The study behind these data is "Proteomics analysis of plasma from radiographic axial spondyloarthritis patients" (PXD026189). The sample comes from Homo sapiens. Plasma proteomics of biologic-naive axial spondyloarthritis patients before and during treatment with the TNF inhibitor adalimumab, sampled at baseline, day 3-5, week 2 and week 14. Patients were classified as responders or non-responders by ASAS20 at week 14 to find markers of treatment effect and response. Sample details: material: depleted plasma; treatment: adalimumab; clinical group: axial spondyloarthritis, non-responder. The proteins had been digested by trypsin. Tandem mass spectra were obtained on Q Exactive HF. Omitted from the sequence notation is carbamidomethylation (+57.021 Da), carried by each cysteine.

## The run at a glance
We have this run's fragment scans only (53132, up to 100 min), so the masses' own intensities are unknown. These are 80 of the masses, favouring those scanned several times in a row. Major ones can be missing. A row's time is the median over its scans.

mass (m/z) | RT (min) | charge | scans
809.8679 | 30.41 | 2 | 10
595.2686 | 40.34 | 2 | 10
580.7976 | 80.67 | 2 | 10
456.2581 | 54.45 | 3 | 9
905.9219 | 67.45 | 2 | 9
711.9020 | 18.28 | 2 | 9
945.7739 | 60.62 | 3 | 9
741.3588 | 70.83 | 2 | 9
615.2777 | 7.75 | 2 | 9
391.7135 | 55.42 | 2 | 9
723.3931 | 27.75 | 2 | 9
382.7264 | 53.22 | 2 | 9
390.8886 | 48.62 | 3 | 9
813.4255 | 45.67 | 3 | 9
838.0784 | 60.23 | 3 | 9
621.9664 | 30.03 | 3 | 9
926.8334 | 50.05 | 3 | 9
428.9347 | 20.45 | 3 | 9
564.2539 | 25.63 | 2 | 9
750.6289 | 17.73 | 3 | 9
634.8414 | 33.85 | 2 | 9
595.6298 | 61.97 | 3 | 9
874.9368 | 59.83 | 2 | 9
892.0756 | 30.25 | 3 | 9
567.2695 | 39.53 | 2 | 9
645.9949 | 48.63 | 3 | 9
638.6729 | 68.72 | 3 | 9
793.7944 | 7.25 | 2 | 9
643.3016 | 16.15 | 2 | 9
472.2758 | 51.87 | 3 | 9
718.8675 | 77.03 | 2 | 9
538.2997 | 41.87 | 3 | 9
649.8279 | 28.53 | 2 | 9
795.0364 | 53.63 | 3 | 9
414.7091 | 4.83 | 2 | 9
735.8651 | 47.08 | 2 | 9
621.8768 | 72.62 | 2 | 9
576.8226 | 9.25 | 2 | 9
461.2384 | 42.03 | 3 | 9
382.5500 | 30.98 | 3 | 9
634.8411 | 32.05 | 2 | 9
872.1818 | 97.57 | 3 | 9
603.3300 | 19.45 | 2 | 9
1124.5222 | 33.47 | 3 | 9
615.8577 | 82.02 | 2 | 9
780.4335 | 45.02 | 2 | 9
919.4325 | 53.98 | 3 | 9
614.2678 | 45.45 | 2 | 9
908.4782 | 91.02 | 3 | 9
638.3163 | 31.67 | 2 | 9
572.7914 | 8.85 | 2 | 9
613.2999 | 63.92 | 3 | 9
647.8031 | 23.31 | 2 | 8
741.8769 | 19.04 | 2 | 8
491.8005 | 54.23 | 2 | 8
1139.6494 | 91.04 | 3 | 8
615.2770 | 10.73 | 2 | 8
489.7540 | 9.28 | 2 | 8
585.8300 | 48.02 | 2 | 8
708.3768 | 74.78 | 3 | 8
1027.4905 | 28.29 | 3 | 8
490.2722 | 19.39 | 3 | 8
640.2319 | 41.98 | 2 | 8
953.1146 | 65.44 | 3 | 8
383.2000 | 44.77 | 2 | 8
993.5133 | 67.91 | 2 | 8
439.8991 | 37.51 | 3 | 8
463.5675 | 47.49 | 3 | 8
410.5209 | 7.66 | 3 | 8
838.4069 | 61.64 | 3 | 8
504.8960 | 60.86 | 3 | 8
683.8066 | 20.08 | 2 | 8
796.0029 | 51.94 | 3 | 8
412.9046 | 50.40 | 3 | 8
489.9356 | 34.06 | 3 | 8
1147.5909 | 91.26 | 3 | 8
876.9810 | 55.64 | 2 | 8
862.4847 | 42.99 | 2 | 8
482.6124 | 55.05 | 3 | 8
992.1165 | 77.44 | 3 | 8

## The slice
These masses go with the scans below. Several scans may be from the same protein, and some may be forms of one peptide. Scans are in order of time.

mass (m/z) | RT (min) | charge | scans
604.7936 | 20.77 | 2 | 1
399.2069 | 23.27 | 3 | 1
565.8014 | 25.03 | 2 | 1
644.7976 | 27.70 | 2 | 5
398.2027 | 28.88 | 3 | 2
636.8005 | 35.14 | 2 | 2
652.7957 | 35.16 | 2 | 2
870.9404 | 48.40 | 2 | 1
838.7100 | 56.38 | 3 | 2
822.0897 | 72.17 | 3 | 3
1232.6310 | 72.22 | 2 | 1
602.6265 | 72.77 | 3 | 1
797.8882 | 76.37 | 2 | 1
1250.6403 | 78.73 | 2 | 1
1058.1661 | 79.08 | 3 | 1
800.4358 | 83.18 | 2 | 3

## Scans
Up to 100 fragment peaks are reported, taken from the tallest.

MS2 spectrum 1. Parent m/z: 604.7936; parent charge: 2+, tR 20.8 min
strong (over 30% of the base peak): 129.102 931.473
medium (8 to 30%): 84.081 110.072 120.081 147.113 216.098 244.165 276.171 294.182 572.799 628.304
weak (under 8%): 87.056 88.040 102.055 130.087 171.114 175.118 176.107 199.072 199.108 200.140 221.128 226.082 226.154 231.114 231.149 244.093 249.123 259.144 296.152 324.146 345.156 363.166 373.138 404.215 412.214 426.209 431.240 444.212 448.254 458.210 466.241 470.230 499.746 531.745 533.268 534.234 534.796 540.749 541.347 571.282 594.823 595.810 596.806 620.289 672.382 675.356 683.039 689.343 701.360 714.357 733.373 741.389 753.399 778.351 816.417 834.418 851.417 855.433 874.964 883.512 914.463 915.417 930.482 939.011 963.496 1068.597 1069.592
Annotated peaks:
147.113	y1 +K
294.182	y2 +F
431.240	y3 +H
675.356	y5 +PF
534.234	b4
778.351	b6 +PF
915.417	b7 +H
458.210	b7^2
531.745	b8^2 +F
129.102	y1-18
130.087	y1-17
276.171	y2-18
714.357	b6-64
851.417	b7-64
572.799	prec-64^2
84.081	imm. K-17
102.055	imm. E
110.072	imm. H
120.081	imm. F
Putative IDs: {"TRM[+15.9949]EPFHFK": 0.90}

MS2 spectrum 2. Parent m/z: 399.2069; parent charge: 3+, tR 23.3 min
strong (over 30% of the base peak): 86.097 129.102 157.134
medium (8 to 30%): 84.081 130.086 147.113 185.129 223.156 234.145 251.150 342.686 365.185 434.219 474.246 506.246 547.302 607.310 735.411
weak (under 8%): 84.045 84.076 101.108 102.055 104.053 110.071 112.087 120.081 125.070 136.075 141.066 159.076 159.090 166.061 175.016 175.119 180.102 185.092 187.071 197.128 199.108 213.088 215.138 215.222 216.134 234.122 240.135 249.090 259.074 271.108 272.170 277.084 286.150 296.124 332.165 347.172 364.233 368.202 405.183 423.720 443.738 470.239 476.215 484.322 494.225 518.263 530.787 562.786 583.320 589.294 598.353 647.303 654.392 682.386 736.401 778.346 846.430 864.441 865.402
Annotated peaks:
147.113	y1 +K
234.145	y2 +S
365.185	y3 +M
494.225	y4 +E
607.310	y5 +L
735.411	y6 +K
368.202	y6^2
864.441	y7 +E
506.246	y8^2 +M[+15.9949]
562.786	y9^2 +I
185.129	b2 +AI
332.165	b3 +M[+15.9949]
589.294	b5 +EK
129.102	y1-18
130.086	y1-17
216.134	y2-18
347.172	y3-18
476.215	y4-18
846.430	y7-18
423.720	y7-18^2
474.246	y8-64^2
530.787	y9-64^2
286.150	b5-18^2
342.686	b6-18^2
157.134	a2
249.090	int M[+15.9949]E-28
259.074	int M[+15.9949]E-18
277.084	int M[+15.9949]E
405.183	int M[+15.9949]EK
518.263	int IM[+15.9949]EK
84.045	imm. E-18
84.081	imm. K-17
86.097	imm. L/I
101.108	imm. K
102.055	imm. E
104.053	imm. M
Putative IDs: {"AIM[+15.9949]EKLEMSK": 0.99}

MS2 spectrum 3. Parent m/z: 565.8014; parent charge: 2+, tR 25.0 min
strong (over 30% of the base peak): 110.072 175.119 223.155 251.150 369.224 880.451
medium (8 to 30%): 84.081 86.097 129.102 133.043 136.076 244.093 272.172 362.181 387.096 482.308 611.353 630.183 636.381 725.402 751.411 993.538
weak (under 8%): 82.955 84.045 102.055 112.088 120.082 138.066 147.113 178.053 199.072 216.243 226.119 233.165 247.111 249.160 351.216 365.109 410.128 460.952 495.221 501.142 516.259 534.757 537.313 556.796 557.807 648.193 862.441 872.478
Annotated peaks:
175.119	y1 +R
537.313	y4 +FSK
636.381	y5 +V
751.411	y6 +D
880.451	y7 +E
993.538	y8 +L
251.150	b2 +HL
495.221	b4 +ED
862.441	y7-18
362.181	b3-18
223.155	a2
556.796	prec-18^2
84.045	imm. E-18
84.081	imm. K-17
86.097	imm. L/I
102.055	imm. E
110.072	imm. H
112.088	imm. R-17
120.082	imm. F
Putative IDs: {"HLEDVFSKR": 0.99}

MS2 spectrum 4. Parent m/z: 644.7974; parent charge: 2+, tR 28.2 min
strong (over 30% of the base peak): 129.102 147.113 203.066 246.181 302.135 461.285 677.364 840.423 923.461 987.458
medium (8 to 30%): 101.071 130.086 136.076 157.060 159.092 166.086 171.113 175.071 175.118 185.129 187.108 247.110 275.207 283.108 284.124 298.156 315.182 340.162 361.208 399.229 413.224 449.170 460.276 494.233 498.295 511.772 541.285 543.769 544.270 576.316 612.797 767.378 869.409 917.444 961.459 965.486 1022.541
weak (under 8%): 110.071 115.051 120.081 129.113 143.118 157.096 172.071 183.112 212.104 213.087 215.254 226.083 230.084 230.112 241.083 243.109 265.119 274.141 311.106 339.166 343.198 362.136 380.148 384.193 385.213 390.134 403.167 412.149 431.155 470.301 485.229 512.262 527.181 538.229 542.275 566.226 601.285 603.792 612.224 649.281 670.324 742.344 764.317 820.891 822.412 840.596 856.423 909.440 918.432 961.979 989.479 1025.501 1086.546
Annotated peaks:
147.113	y1 +K
275.207	y2 +K
461.285	y3 +W
576.316	y4 +D
677.364	y5 +T
840.423	y6 +Y
987.458	y7 +M[+15.9949]
494.233	y7^2
1086.546	y8 +V
543.769	y8^2
601.285	y9^2 +D
203.066	b2 +SD
302.135	b3 +V
449.170	b4 +M[+15.9949]
612.224	b5 +Y
129.102	y1-18
130.086	y1-17
822.412	y6-18
923.461	y7-64
485.229	y7-18^2
511.772	y8-64^2
284.124	b3-18
431.155	b4-18
649.281	b6-64
175.071	a2
274.141	a3
612.797	prec-64^2
247.110	int VM[+15.9949]
265.119	int YT
311.106	int M[+15.9949]Y
315.182	int WK
362.136	int DVM[+15.9949]
380.148	int YTD
527.181	int M[+15.9949]YTD
566.226	int YTDW
136.076	imm. Y
159.092	imm. W
544.270	y8^2 13C
Putative IDs: {"SDVM[+15.9949]YTDWKK": 0.99}

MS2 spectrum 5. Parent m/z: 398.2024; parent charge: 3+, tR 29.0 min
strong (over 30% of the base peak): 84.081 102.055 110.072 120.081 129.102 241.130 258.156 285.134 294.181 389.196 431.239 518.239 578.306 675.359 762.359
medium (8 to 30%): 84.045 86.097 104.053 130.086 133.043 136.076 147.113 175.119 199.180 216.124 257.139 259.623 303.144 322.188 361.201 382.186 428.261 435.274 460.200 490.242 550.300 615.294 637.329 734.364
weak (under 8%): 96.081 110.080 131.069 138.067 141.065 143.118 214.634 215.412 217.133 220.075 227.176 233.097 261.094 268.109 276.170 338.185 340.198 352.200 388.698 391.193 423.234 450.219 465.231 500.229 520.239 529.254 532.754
Against scan 1, the neutral mass is about 15.99 Da lighter. Recurring here: scan 1's y1, y2, y3 and y5. Shifted by that mass: scan 1's b4 to 518.239, b6 to 762.359.
Annotated peaks:
147.113	y1 +K
294.181	y2 +F
431.239	y3 +H
216.124	y3^2
578.306	y4 +F
675.359	y5 +P
338.185	y5^2
258.156	b2 +TR
389.196	b3 +M
518.239	b4 +E
259.623	b4^2
615.294	b5 +P
762.359	b6 +F
129.102	y1-18
130.086	y1-17
276.170	y2-18
241.130	b2-17
500.229	b4-18
361.201	a3
490.242	a4
734.364	a6
257.139	int FH-28
285.134	int FH
382.186	int PFH
529.254	int PFHF
84.045	imm. E-18
84.081	imm. K-17
102.055	imm. E
104.053	imm. M
110.072	imm. H
120.081	imm. F
Putative IDs: {"TRMEPFHFK": 0.99}

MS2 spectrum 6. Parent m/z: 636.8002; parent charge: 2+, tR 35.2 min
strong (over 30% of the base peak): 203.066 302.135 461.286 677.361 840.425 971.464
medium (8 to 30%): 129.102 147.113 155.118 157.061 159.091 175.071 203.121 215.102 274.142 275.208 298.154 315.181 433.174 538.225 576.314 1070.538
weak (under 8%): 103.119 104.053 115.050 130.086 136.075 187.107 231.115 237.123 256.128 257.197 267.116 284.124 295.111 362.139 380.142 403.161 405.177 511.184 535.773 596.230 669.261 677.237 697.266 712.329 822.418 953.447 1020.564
Relative to scan 4, the neutral mass is about 15.99 Da lighter. The peaks in common include that scan's b2, b3, y1, y2, y3, y4, y5 and y6. Shifted by that mass, divided by the ion's charge: scan 4's b4 to 433.174, y7 to 971.464, y8 to 1070.538, y8^2 to 535.773.
Annotated peaks:
147.113	y1 +K
275.208	y2 +K
461.286	y3 +W
576.314	y4 +D
677.361	y5 +T
840.425	y6 +Y
971.464	y7 +M
1070.538	y8 +V
535.773	y8^2
203.066	b2 +SD
302.135	b3 +V
433.174	b4 +M
129.102	y1-18
130.086	y1-17
257.197	y2-18
822.418	y6-18
953.447	y7-18
284.124	b3-18
175.071	a2
274.142	a3
405.177	a4
187.107	int DV-28
203.121	int VM-28
215.102	int DV
231.115	int VM
267.116	int MY-28
295.111	int MY
315.181	int WK
380.142	int YTD
403.161	int TDW
511.184	int MYTD
104.053	imm. M
136.075	imm. Y
159.091	imm. W
Putative IDs: {"SDVMYTDWKK": 0.99}

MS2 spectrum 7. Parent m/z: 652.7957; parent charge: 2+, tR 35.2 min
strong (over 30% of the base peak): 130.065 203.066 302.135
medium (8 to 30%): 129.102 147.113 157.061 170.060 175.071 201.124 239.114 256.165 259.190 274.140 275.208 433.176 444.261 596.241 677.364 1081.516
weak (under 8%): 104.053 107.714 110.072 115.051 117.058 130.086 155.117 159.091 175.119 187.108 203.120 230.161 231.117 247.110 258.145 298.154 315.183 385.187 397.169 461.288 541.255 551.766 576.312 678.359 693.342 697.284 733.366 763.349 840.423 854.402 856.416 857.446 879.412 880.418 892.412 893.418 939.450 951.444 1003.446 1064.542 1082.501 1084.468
Annotated peaks: none
Putative IDs: none found

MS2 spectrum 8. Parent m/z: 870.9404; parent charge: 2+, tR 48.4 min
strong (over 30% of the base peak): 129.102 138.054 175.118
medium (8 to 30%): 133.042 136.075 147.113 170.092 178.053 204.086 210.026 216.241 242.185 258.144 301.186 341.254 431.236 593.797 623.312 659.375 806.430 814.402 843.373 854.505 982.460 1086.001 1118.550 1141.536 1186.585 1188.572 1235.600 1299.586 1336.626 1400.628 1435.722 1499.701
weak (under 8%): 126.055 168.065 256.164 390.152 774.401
Annotated peaks:
147.113	y1 +K
623.312	y5
982.460	y8 +DML
1299.586	y11 +TSQ[+0.9840]
1400.628	y12 +T
1499.701	y13 +V
814.402	y14^2 +K
242.185	b2 +IK
341.254	b3 +V
129.102	y1-18
258.144	y2-18
1336.626	y12-64
1188.572	b11-17
Putative IDs: {"IKVTTSQ[+0.9840]DMLSIM[+15.9949]EK": 0.85, "IKVTTSQ[+0.9840]DM[+15.9949]LSIMEK": 0.10}
Too few site-determining ions to place the modification firmly.

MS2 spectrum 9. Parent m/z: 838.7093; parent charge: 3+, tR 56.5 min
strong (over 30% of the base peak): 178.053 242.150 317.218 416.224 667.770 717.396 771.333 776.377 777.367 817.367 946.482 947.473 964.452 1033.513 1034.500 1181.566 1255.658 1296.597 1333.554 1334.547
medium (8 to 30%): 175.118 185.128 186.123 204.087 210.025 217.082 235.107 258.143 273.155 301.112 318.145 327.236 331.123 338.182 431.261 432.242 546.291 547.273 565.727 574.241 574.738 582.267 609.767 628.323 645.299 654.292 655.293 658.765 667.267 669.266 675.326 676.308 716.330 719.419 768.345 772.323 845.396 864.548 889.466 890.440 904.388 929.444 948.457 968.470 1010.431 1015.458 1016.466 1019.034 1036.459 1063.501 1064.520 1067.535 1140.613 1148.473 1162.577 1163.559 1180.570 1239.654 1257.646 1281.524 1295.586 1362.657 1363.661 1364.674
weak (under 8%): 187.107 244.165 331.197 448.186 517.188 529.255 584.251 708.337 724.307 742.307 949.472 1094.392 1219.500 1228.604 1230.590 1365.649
Annotated peaks:
317.218	y3 +GLK
432.242	y4 +N[+0.9840]
547.273	y5 +D
676.308	y6 +E
777.367	y7 +T
890.440	y8 +L
947.473	y9 +G
1034.500	y10 +S
1181.566	y11 +F
1296.597	y12 +D
318.145	b3 +M[+15.9949]GI
654.292	b6 +QHA
817.367	b7 +Y
904.388	b8 +S
574.241	b10^2 +EN
609.767	b11^2 +A
1333.554	b12 +D
667.267	b12^2
529.255	y5-18
929.444	y9-18
1163.559	y11-18
675.326	y13-18^2
565.727	b10-17^2
658.765	b12-17^2
258.143	int SGL
301.112	int NAD
331.123	int SEN
448.186	int NADF
574.738	b10^2 13C
1334.547	b12 13C
Putative IDs: {"M[+15.9949]GIQHAYSENADFSGLTEDN[+0.9840]GLK": 0.80, "M[+15.9949]GIQHAYSEN[+0.9840]ADFSGLTEDNGLK": 0.10}
Too few site-determining ions to place the modification firmly.

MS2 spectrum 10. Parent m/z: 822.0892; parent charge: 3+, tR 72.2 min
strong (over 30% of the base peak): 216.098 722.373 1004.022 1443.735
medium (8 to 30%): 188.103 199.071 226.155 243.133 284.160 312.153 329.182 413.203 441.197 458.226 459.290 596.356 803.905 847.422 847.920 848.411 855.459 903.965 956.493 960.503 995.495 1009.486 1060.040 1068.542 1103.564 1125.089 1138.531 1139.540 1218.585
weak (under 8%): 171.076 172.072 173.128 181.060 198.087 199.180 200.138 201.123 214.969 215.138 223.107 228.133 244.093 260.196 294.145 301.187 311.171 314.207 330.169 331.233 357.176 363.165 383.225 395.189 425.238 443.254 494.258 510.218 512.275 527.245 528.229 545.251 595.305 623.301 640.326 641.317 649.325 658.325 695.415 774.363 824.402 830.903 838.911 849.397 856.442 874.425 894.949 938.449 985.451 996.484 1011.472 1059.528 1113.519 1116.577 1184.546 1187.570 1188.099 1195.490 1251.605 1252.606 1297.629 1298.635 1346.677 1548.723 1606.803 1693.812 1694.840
Annotated peaks:
260.196	y2 +LK
331.233	y3 +A
459.290	y4 +Q
596.356	y5 +H
695.415	y6 +V
855.459	y7 +C
956.493	y8 +T
1103.564	y9 +F
1218.585	y10 +D
1346.677	y11 +K
1443.735	y12 +P
722.373	y12^2
1606.803	y13 +Y
803.905	y13^2
1693.812	y14 +S
847.422	y14^2
903.965	y15^2 +L
960.503	y16^2 +I
1004.022	y17^2 +S
1068.542	y18^2 +E
1125.089	y19^2 +L
216.098	b2 +TN
329.182	b3 +L
458.226	b4 +E
545.251	b5 +S
314.207	y3-17
838.911	y14-17^2
894.949	y15-18^2
995.495	y17-17^2
1059.528	y18-18^2
1060.040	y18-17^2
1116.577	y19-17^2
198.087	b2-18
199.071	b2-17
311.171	b3-18
312.153	b3-17
441.197	b4-17
527.245	b5-18
528.229	b5-17
640.326	b6-18
641.317	b6-17
188.103	a2
301.187	a3
173.128	int SI-28
200.138	int NL-28
201.123	int SI
215.138	int LE-28
226.155	int PK
228.133	int NL
243.133	int LE
357.176	int NLE
847.920	y14^2 13C
Putative IDs: {"TNLESILSYPKDFTCVHQALK": 0.99}

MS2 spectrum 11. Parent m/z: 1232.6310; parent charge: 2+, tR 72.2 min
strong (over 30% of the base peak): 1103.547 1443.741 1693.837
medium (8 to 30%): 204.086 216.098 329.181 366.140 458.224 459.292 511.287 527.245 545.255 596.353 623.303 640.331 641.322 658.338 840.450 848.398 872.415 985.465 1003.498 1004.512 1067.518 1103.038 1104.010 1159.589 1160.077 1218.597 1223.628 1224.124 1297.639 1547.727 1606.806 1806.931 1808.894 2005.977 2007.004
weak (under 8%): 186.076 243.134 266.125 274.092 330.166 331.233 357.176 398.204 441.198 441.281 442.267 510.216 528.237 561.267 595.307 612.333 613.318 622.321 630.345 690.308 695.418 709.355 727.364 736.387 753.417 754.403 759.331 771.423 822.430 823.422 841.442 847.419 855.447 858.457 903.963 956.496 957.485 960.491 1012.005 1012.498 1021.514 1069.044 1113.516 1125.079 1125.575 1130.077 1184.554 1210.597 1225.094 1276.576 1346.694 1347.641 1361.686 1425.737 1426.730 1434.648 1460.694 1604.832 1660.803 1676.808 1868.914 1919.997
Same neutral mass as scan 10, in a different charge state and at about the same time. Recurring here: scan 10's y11, y12, y13, y14, y14^2, y15^2, y16^2 and y19^2.
Annotated peaks:
331.233	y3 +ALK
459.292	y4 +Q
596.353	y5 +H
695.418	y6 +V
855.447	y7 +C
956.496	y8 +T
1103.547	y9 +F
1218.597	y10 +D
1346.694	y11 +K
1443.741	y12 +P
1606.806	y13 +Y
1693.837	y14 +S
847.419	y14^2
1806.931	y15 +L
903.963	y15^2
1919.997	y16 +I
960.491	y16^2
2007.004	y17 +S
1125.079	y19^2 +LE
216.098	b2 +TN
329.181	b3 +L
458.224	b4 +E
545.255	b5 +S
658.338	b6 +I
771.423	b7 +L
858.457	b8 +S
1021.514	b9 +Y
1361.686	b12 +PKD
1868.914	b16
2005.977	b17 +H
1003.498	b17^2
1067.518	b18^2 +Q
1103.038	b19^2 +A
1159.589	b20^2 +L
441.281	y4-18
442.267	y4-17
1425.737	y12-18
1426.730	y12-17
1676.808	y14-17
441.198	b4-17
527.245	b5-18
528.237	b5-17
640.331	b6-18
641.322	b6-17
753.417	b7-18
754.403	b7-17
840.450	b8-18
841.442	b8-17
630.345	a6
1223.628	prec-18^2
1224.124	prec-17^2
243.134	int LE
266.125	int HQ
330.166	int LES
357.176	int NLE
1125.575	y19^2 13C
Putative IDs: {"TNLESILSYPKDFTCVHQALK": 0.99}

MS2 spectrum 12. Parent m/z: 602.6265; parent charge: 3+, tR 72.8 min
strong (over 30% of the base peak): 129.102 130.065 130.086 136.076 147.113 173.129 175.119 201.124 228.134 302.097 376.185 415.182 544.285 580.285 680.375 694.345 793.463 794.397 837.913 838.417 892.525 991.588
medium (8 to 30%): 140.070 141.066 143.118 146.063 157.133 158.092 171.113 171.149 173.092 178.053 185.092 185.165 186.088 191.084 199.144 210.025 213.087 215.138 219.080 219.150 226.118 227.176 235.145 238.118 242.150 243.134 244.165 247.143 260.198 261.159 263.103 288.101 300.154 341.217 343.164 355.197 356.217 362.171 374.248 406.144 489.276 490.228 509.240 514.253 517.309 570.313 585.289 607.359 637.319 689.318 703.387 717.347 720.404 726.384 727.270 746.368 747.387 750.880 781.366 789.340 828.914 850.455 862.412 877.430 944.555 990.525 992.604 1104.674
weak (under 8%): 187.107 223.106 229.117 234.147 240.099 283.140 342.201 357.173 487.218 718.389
Annotated peaks:
175.119	y1 +R
607.359	y4 +LYR
544.285	y8^2
637.319	y10^2 +AD
694.345	y11^2 +N
750.880	y12^2 +I
794.397	y13^2 +S
837.913	y14^2 +S
219.080	b2 +MS
158.092	y1-17
828.914	y14-18^2
288.101	b3-18
191.084	a2
376.185	int FN[+0.9840]L
136.076	imm. Y
838.417	y14^2 13C
Putative IDs: {"MSSINADFAFN[+0.9840]LYRR": 0.95}

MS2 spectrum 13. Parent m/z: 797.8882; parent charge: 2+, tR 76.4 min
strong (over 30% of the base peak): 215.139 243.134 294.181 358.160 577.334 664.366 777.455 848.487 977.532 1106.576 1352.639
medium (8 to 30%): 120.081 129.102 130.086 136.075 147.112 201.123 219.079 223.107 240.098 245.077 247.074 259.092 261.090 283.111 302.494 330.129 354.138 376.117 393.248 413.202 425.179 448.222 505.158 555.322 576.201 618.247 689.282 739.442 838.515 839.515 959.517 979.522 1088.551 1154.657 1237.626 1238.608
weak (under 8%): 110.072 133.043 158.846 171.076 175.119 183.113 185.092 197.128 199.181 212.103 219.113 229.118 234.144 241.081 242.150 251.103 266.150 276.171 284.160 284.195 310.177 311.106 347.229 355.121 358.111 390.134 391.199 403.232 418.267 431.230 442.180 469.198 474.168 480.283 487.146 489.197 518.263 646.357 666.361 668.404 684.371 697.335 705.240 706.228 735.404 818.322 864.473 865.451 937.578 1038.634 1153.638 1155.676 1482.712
Annotated peaks:
147.112	y1 +K
294.181	y2 +F
393.248	y3 +V
480.283	y4 +S
577.334	y5 +P
664.366	y6 +S
777.455	y7 +L
848.487	y8 +A
977.532	y9 +Q[+0.9840]
1106.576	y10 +E
1237.626	y11 +M
1352.639	y12 +D
243.134	b2 +LE
358.160	b3 +D
489.197	b4 +M
618.247	b5 +E
818.322	b7 +Q[+0.9840]A
129.102	y1-18
130.086	y1-17
276.171	y2-18
646.357	y6-18
959.517	y9-18
1088.551	y10-18
215.139	a2
183.113	int LS-18
185.092	int SP
201.123	int LS
219.079	int DM-28
241.081	int EQ[+0.9840]-18
245.077	int ED
247.074	int DM
259.092	int EQ[+0.9840]
261.090	int ME
266.150	int PSV-18
284.160	int PSV
330.129	int EQ[+0.9840]A
376.117	int EDM
390.134	int MEQ[+0.9840]
431.230	int PSVF
505.158	int EDME
120.081	imm. F
Putative IDs: {"LEDMEQ[+0.9840]ALSPSVFK": 0.99}

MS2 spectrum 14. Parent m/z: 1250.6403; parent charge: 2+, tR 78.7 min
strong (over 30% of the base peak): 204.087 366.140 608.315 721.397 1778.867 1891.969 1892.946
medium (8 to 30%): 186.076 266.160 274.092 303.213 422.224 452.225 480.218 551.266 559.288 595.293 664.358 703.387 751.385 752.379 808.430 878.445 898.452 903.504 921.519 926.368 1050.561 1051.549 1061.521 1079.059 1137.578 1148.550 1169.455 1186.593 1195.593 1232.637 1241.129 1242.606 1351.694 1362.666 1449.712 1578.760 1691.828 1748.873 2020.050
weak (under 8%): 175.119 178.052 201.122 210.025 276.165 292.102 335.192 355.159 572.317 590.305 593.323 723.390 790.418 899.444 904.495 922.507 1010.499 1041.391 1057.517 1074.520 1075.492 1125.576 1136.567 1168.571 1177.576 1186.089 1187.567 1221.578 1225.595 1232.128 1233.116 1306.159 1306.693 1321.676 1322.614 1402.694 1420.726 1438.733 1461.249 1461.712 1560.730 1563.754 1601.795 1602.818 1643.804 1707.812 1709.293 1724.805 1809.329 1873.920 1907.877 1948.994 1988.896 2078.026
Annotated peaks: none
Putative IDs: unassigned

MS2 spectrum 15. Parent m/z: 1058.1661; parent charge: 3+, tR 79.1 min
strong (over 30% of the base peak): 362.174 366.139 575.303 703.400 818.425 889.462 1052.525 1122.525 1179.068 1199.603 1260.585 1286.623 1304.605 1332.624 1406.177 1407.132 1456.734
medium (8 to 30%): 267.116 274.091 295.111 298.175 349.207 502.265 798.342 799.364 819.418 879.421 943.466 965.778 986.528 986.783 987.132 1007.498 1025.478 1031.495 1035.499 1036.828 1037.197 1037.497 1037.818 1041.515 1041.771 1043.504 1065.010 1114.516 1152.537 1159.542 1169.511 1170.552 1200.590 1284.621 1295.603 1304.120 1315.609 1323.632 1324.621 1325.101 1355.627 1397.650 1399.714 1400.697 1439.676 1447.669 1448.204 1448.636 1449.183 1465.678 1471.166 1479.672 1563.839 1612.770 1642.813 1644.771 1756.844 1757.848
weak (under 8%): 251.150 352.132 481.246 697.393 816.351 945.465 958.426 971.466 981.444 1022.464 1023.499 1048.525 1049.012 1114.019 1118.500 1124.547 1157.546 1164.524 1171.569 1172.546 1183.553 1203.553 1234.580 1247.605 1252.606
Annotated peaks:
349.207	y3 +TTK
575.303	y5 +PE
703.400	y6 +K
818.425	y7 +D
889.462	y8 +A
1052.525	y9 +Y
1199.603	y10 +F
1286.623	y11 +S
1399.714	y12 +L
1456.734	y13 +G
1642.813	y14 +W
1756.844	y15 +N
1007.498	y17^2 +EK
1065.010	y18^2 +D
1122.525	y19^2 +D
1179.068	y20^2 +L
1260.585	y21^2 +Y
1304.120	y22^2 +S
1332.624	y23^2 +G
1406.177	y24^2 +F
1479.672	y25^2 +M[+15.9949]
986.783	y25^3
362.174	b3 +TLM[+15.9949]
816.351	b7
1035.499	y9-17
1114.019	y19-17^2
1170.552	y20-17^2
1295.603	y22-17^2
1323.632	y23-18^2
1397.650	y24-17^2
1447.669	y25-64^2
1471.166	y25-17^2
298.175	b3-64
502.265	b5-64
798.342	b7-18
1169.511	b20-17^2
1036.828	prec-64^3
267.116	int M[+15.9949]F-28
295.111	int M[+15.9949]F
352.132	int M[+15.9949]FG
1114.516	y19-17^2 13C
1757.848	y15 13C
Putative IDs: {"TLM[+15.9949]FGSYLDDEKNWGLSFYADKPETTK": 0.99}

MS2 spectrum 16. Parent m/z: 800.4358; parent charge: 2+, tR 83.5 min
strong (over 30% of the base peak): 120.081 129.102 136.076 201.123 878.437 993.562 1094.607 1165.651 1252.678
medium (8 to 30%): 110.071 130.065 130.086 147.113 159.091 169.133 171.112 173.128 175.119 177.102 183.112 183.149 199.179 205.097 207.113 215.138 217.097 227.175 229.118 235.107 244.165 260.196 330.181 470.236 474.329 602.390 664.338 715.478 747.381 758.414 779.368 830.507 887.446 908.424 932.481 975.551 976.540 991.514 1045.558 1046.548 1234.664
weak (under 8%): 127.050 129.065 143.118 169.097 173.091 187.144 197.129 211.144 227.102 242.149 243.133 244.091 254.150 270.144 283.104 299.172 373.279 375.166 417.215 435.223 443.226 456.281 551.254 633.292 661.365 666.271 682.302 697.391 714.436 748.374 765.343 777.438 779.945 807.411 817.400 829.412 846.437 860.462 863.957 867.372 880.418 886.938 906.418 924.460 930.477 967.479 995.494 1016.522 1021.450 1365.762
Annotated peaks:
147.113	y1 +K
260.196	y2 +L
373.279	y3 +L
474.329	y4 +T
602.390	y6 +GA
715.478	y7 +L
830.507	y8 +D
993.562	y9 +Y
1094.607	y10 +T
1165.651	y11 +A
1252.678	y12 +S
1365.762	y13 +I
235.107	b2 +FS
435.223	b4 +IS
129.102	y1-18
130.086	y1-17
975.551	y9-18
976.540	y9-17
1234.664	y12-18
217.097	b2-18
330.181	b3-18
417.215	b4-18
867.372	b8-18
207.113	a2
129.065	int GA
143.118	int LG-28
171.112	int LG
173.091	int AT
173.128	int SI-28
183.112	int SI-18
187.144	int TL-28
197.129	int TL-18
199.179	int LL-28
201.123	int SI
215.138	int TL
227.175	int LL
229.118	int DL
242.149	int LGA
120.081	imm. F
136.076	imm. Y
Putative IDs: {"FSISATYDLGATLLK": 0.99}

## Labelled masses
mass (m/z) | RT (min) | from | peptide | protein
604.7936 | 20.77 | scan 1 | TRM[+15.9949]EPFHFK | SERPING1
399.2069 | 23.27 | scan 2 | AIM[+15.9949]EKLEMSK | SERPING1
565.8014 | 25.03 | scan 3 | HLEDVFSKR | CNDP1
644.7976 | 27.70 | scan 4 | SDVM[+15.9949]YTDWKK | ORM2
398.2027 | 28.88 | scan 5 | TRMEPFHFK | SERPING1
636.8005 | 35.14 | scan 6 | SDVMYTDWKK | ORM2
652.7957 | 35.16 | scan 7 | not assigned | -
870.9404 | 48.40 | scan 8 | IKVTTSQ[+0.9840]DMLSIM[+15.9949]EK (site uncertain) | SERPING1
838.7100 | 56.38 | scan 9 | M[+15.9949]GIQHAYSENADFSGLTEDN[+0.9840]GLK (site uncertain) | SERPINA7
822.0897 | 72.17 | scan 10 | TNLESILSYPKDFTCVHQALK | SERPING1
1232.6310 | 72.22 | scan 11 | TNLESILSYPKDFTCVHQALK | SERPING1
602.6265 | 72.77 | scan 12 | MSSINADFAFN[+0.9840]LYRR | SERPINA7
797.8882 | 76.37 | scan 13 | LEDMEQ[+0.9840]ALSPSVFK | SERPING1
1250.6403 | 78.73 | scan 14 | not assigned | -
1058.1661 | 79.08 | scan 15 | TLM[+15.9949]FGSYLDDEKNWGLSFYADKPETTK | ORM2
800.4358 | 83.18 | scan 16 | FSISATYDLGATLLK | SERPINA7

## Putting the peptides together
- Scans 1, 2, 5, 8, 10, 11 and 13: 5 peptides of Plasma protease C1 inhibitor (SERPING1, P05155). These scans cover residues 191-211, 308-316, 367-390 and 401-415 of its 500 residues.
- Scans 4, 6 and 15: 2 peptides of Alpha-1-acid glycoprotein 2 (ORM2, P19652). These scans cover residues 127-153 and 171-180 of its 201 residues.
- Scans 9, 12 and 16: 3 peptides of Thyroxine-binding globulin (SERPINA7, P05543). These scans cover residues 42-56 and 308-345 of its 415 residues.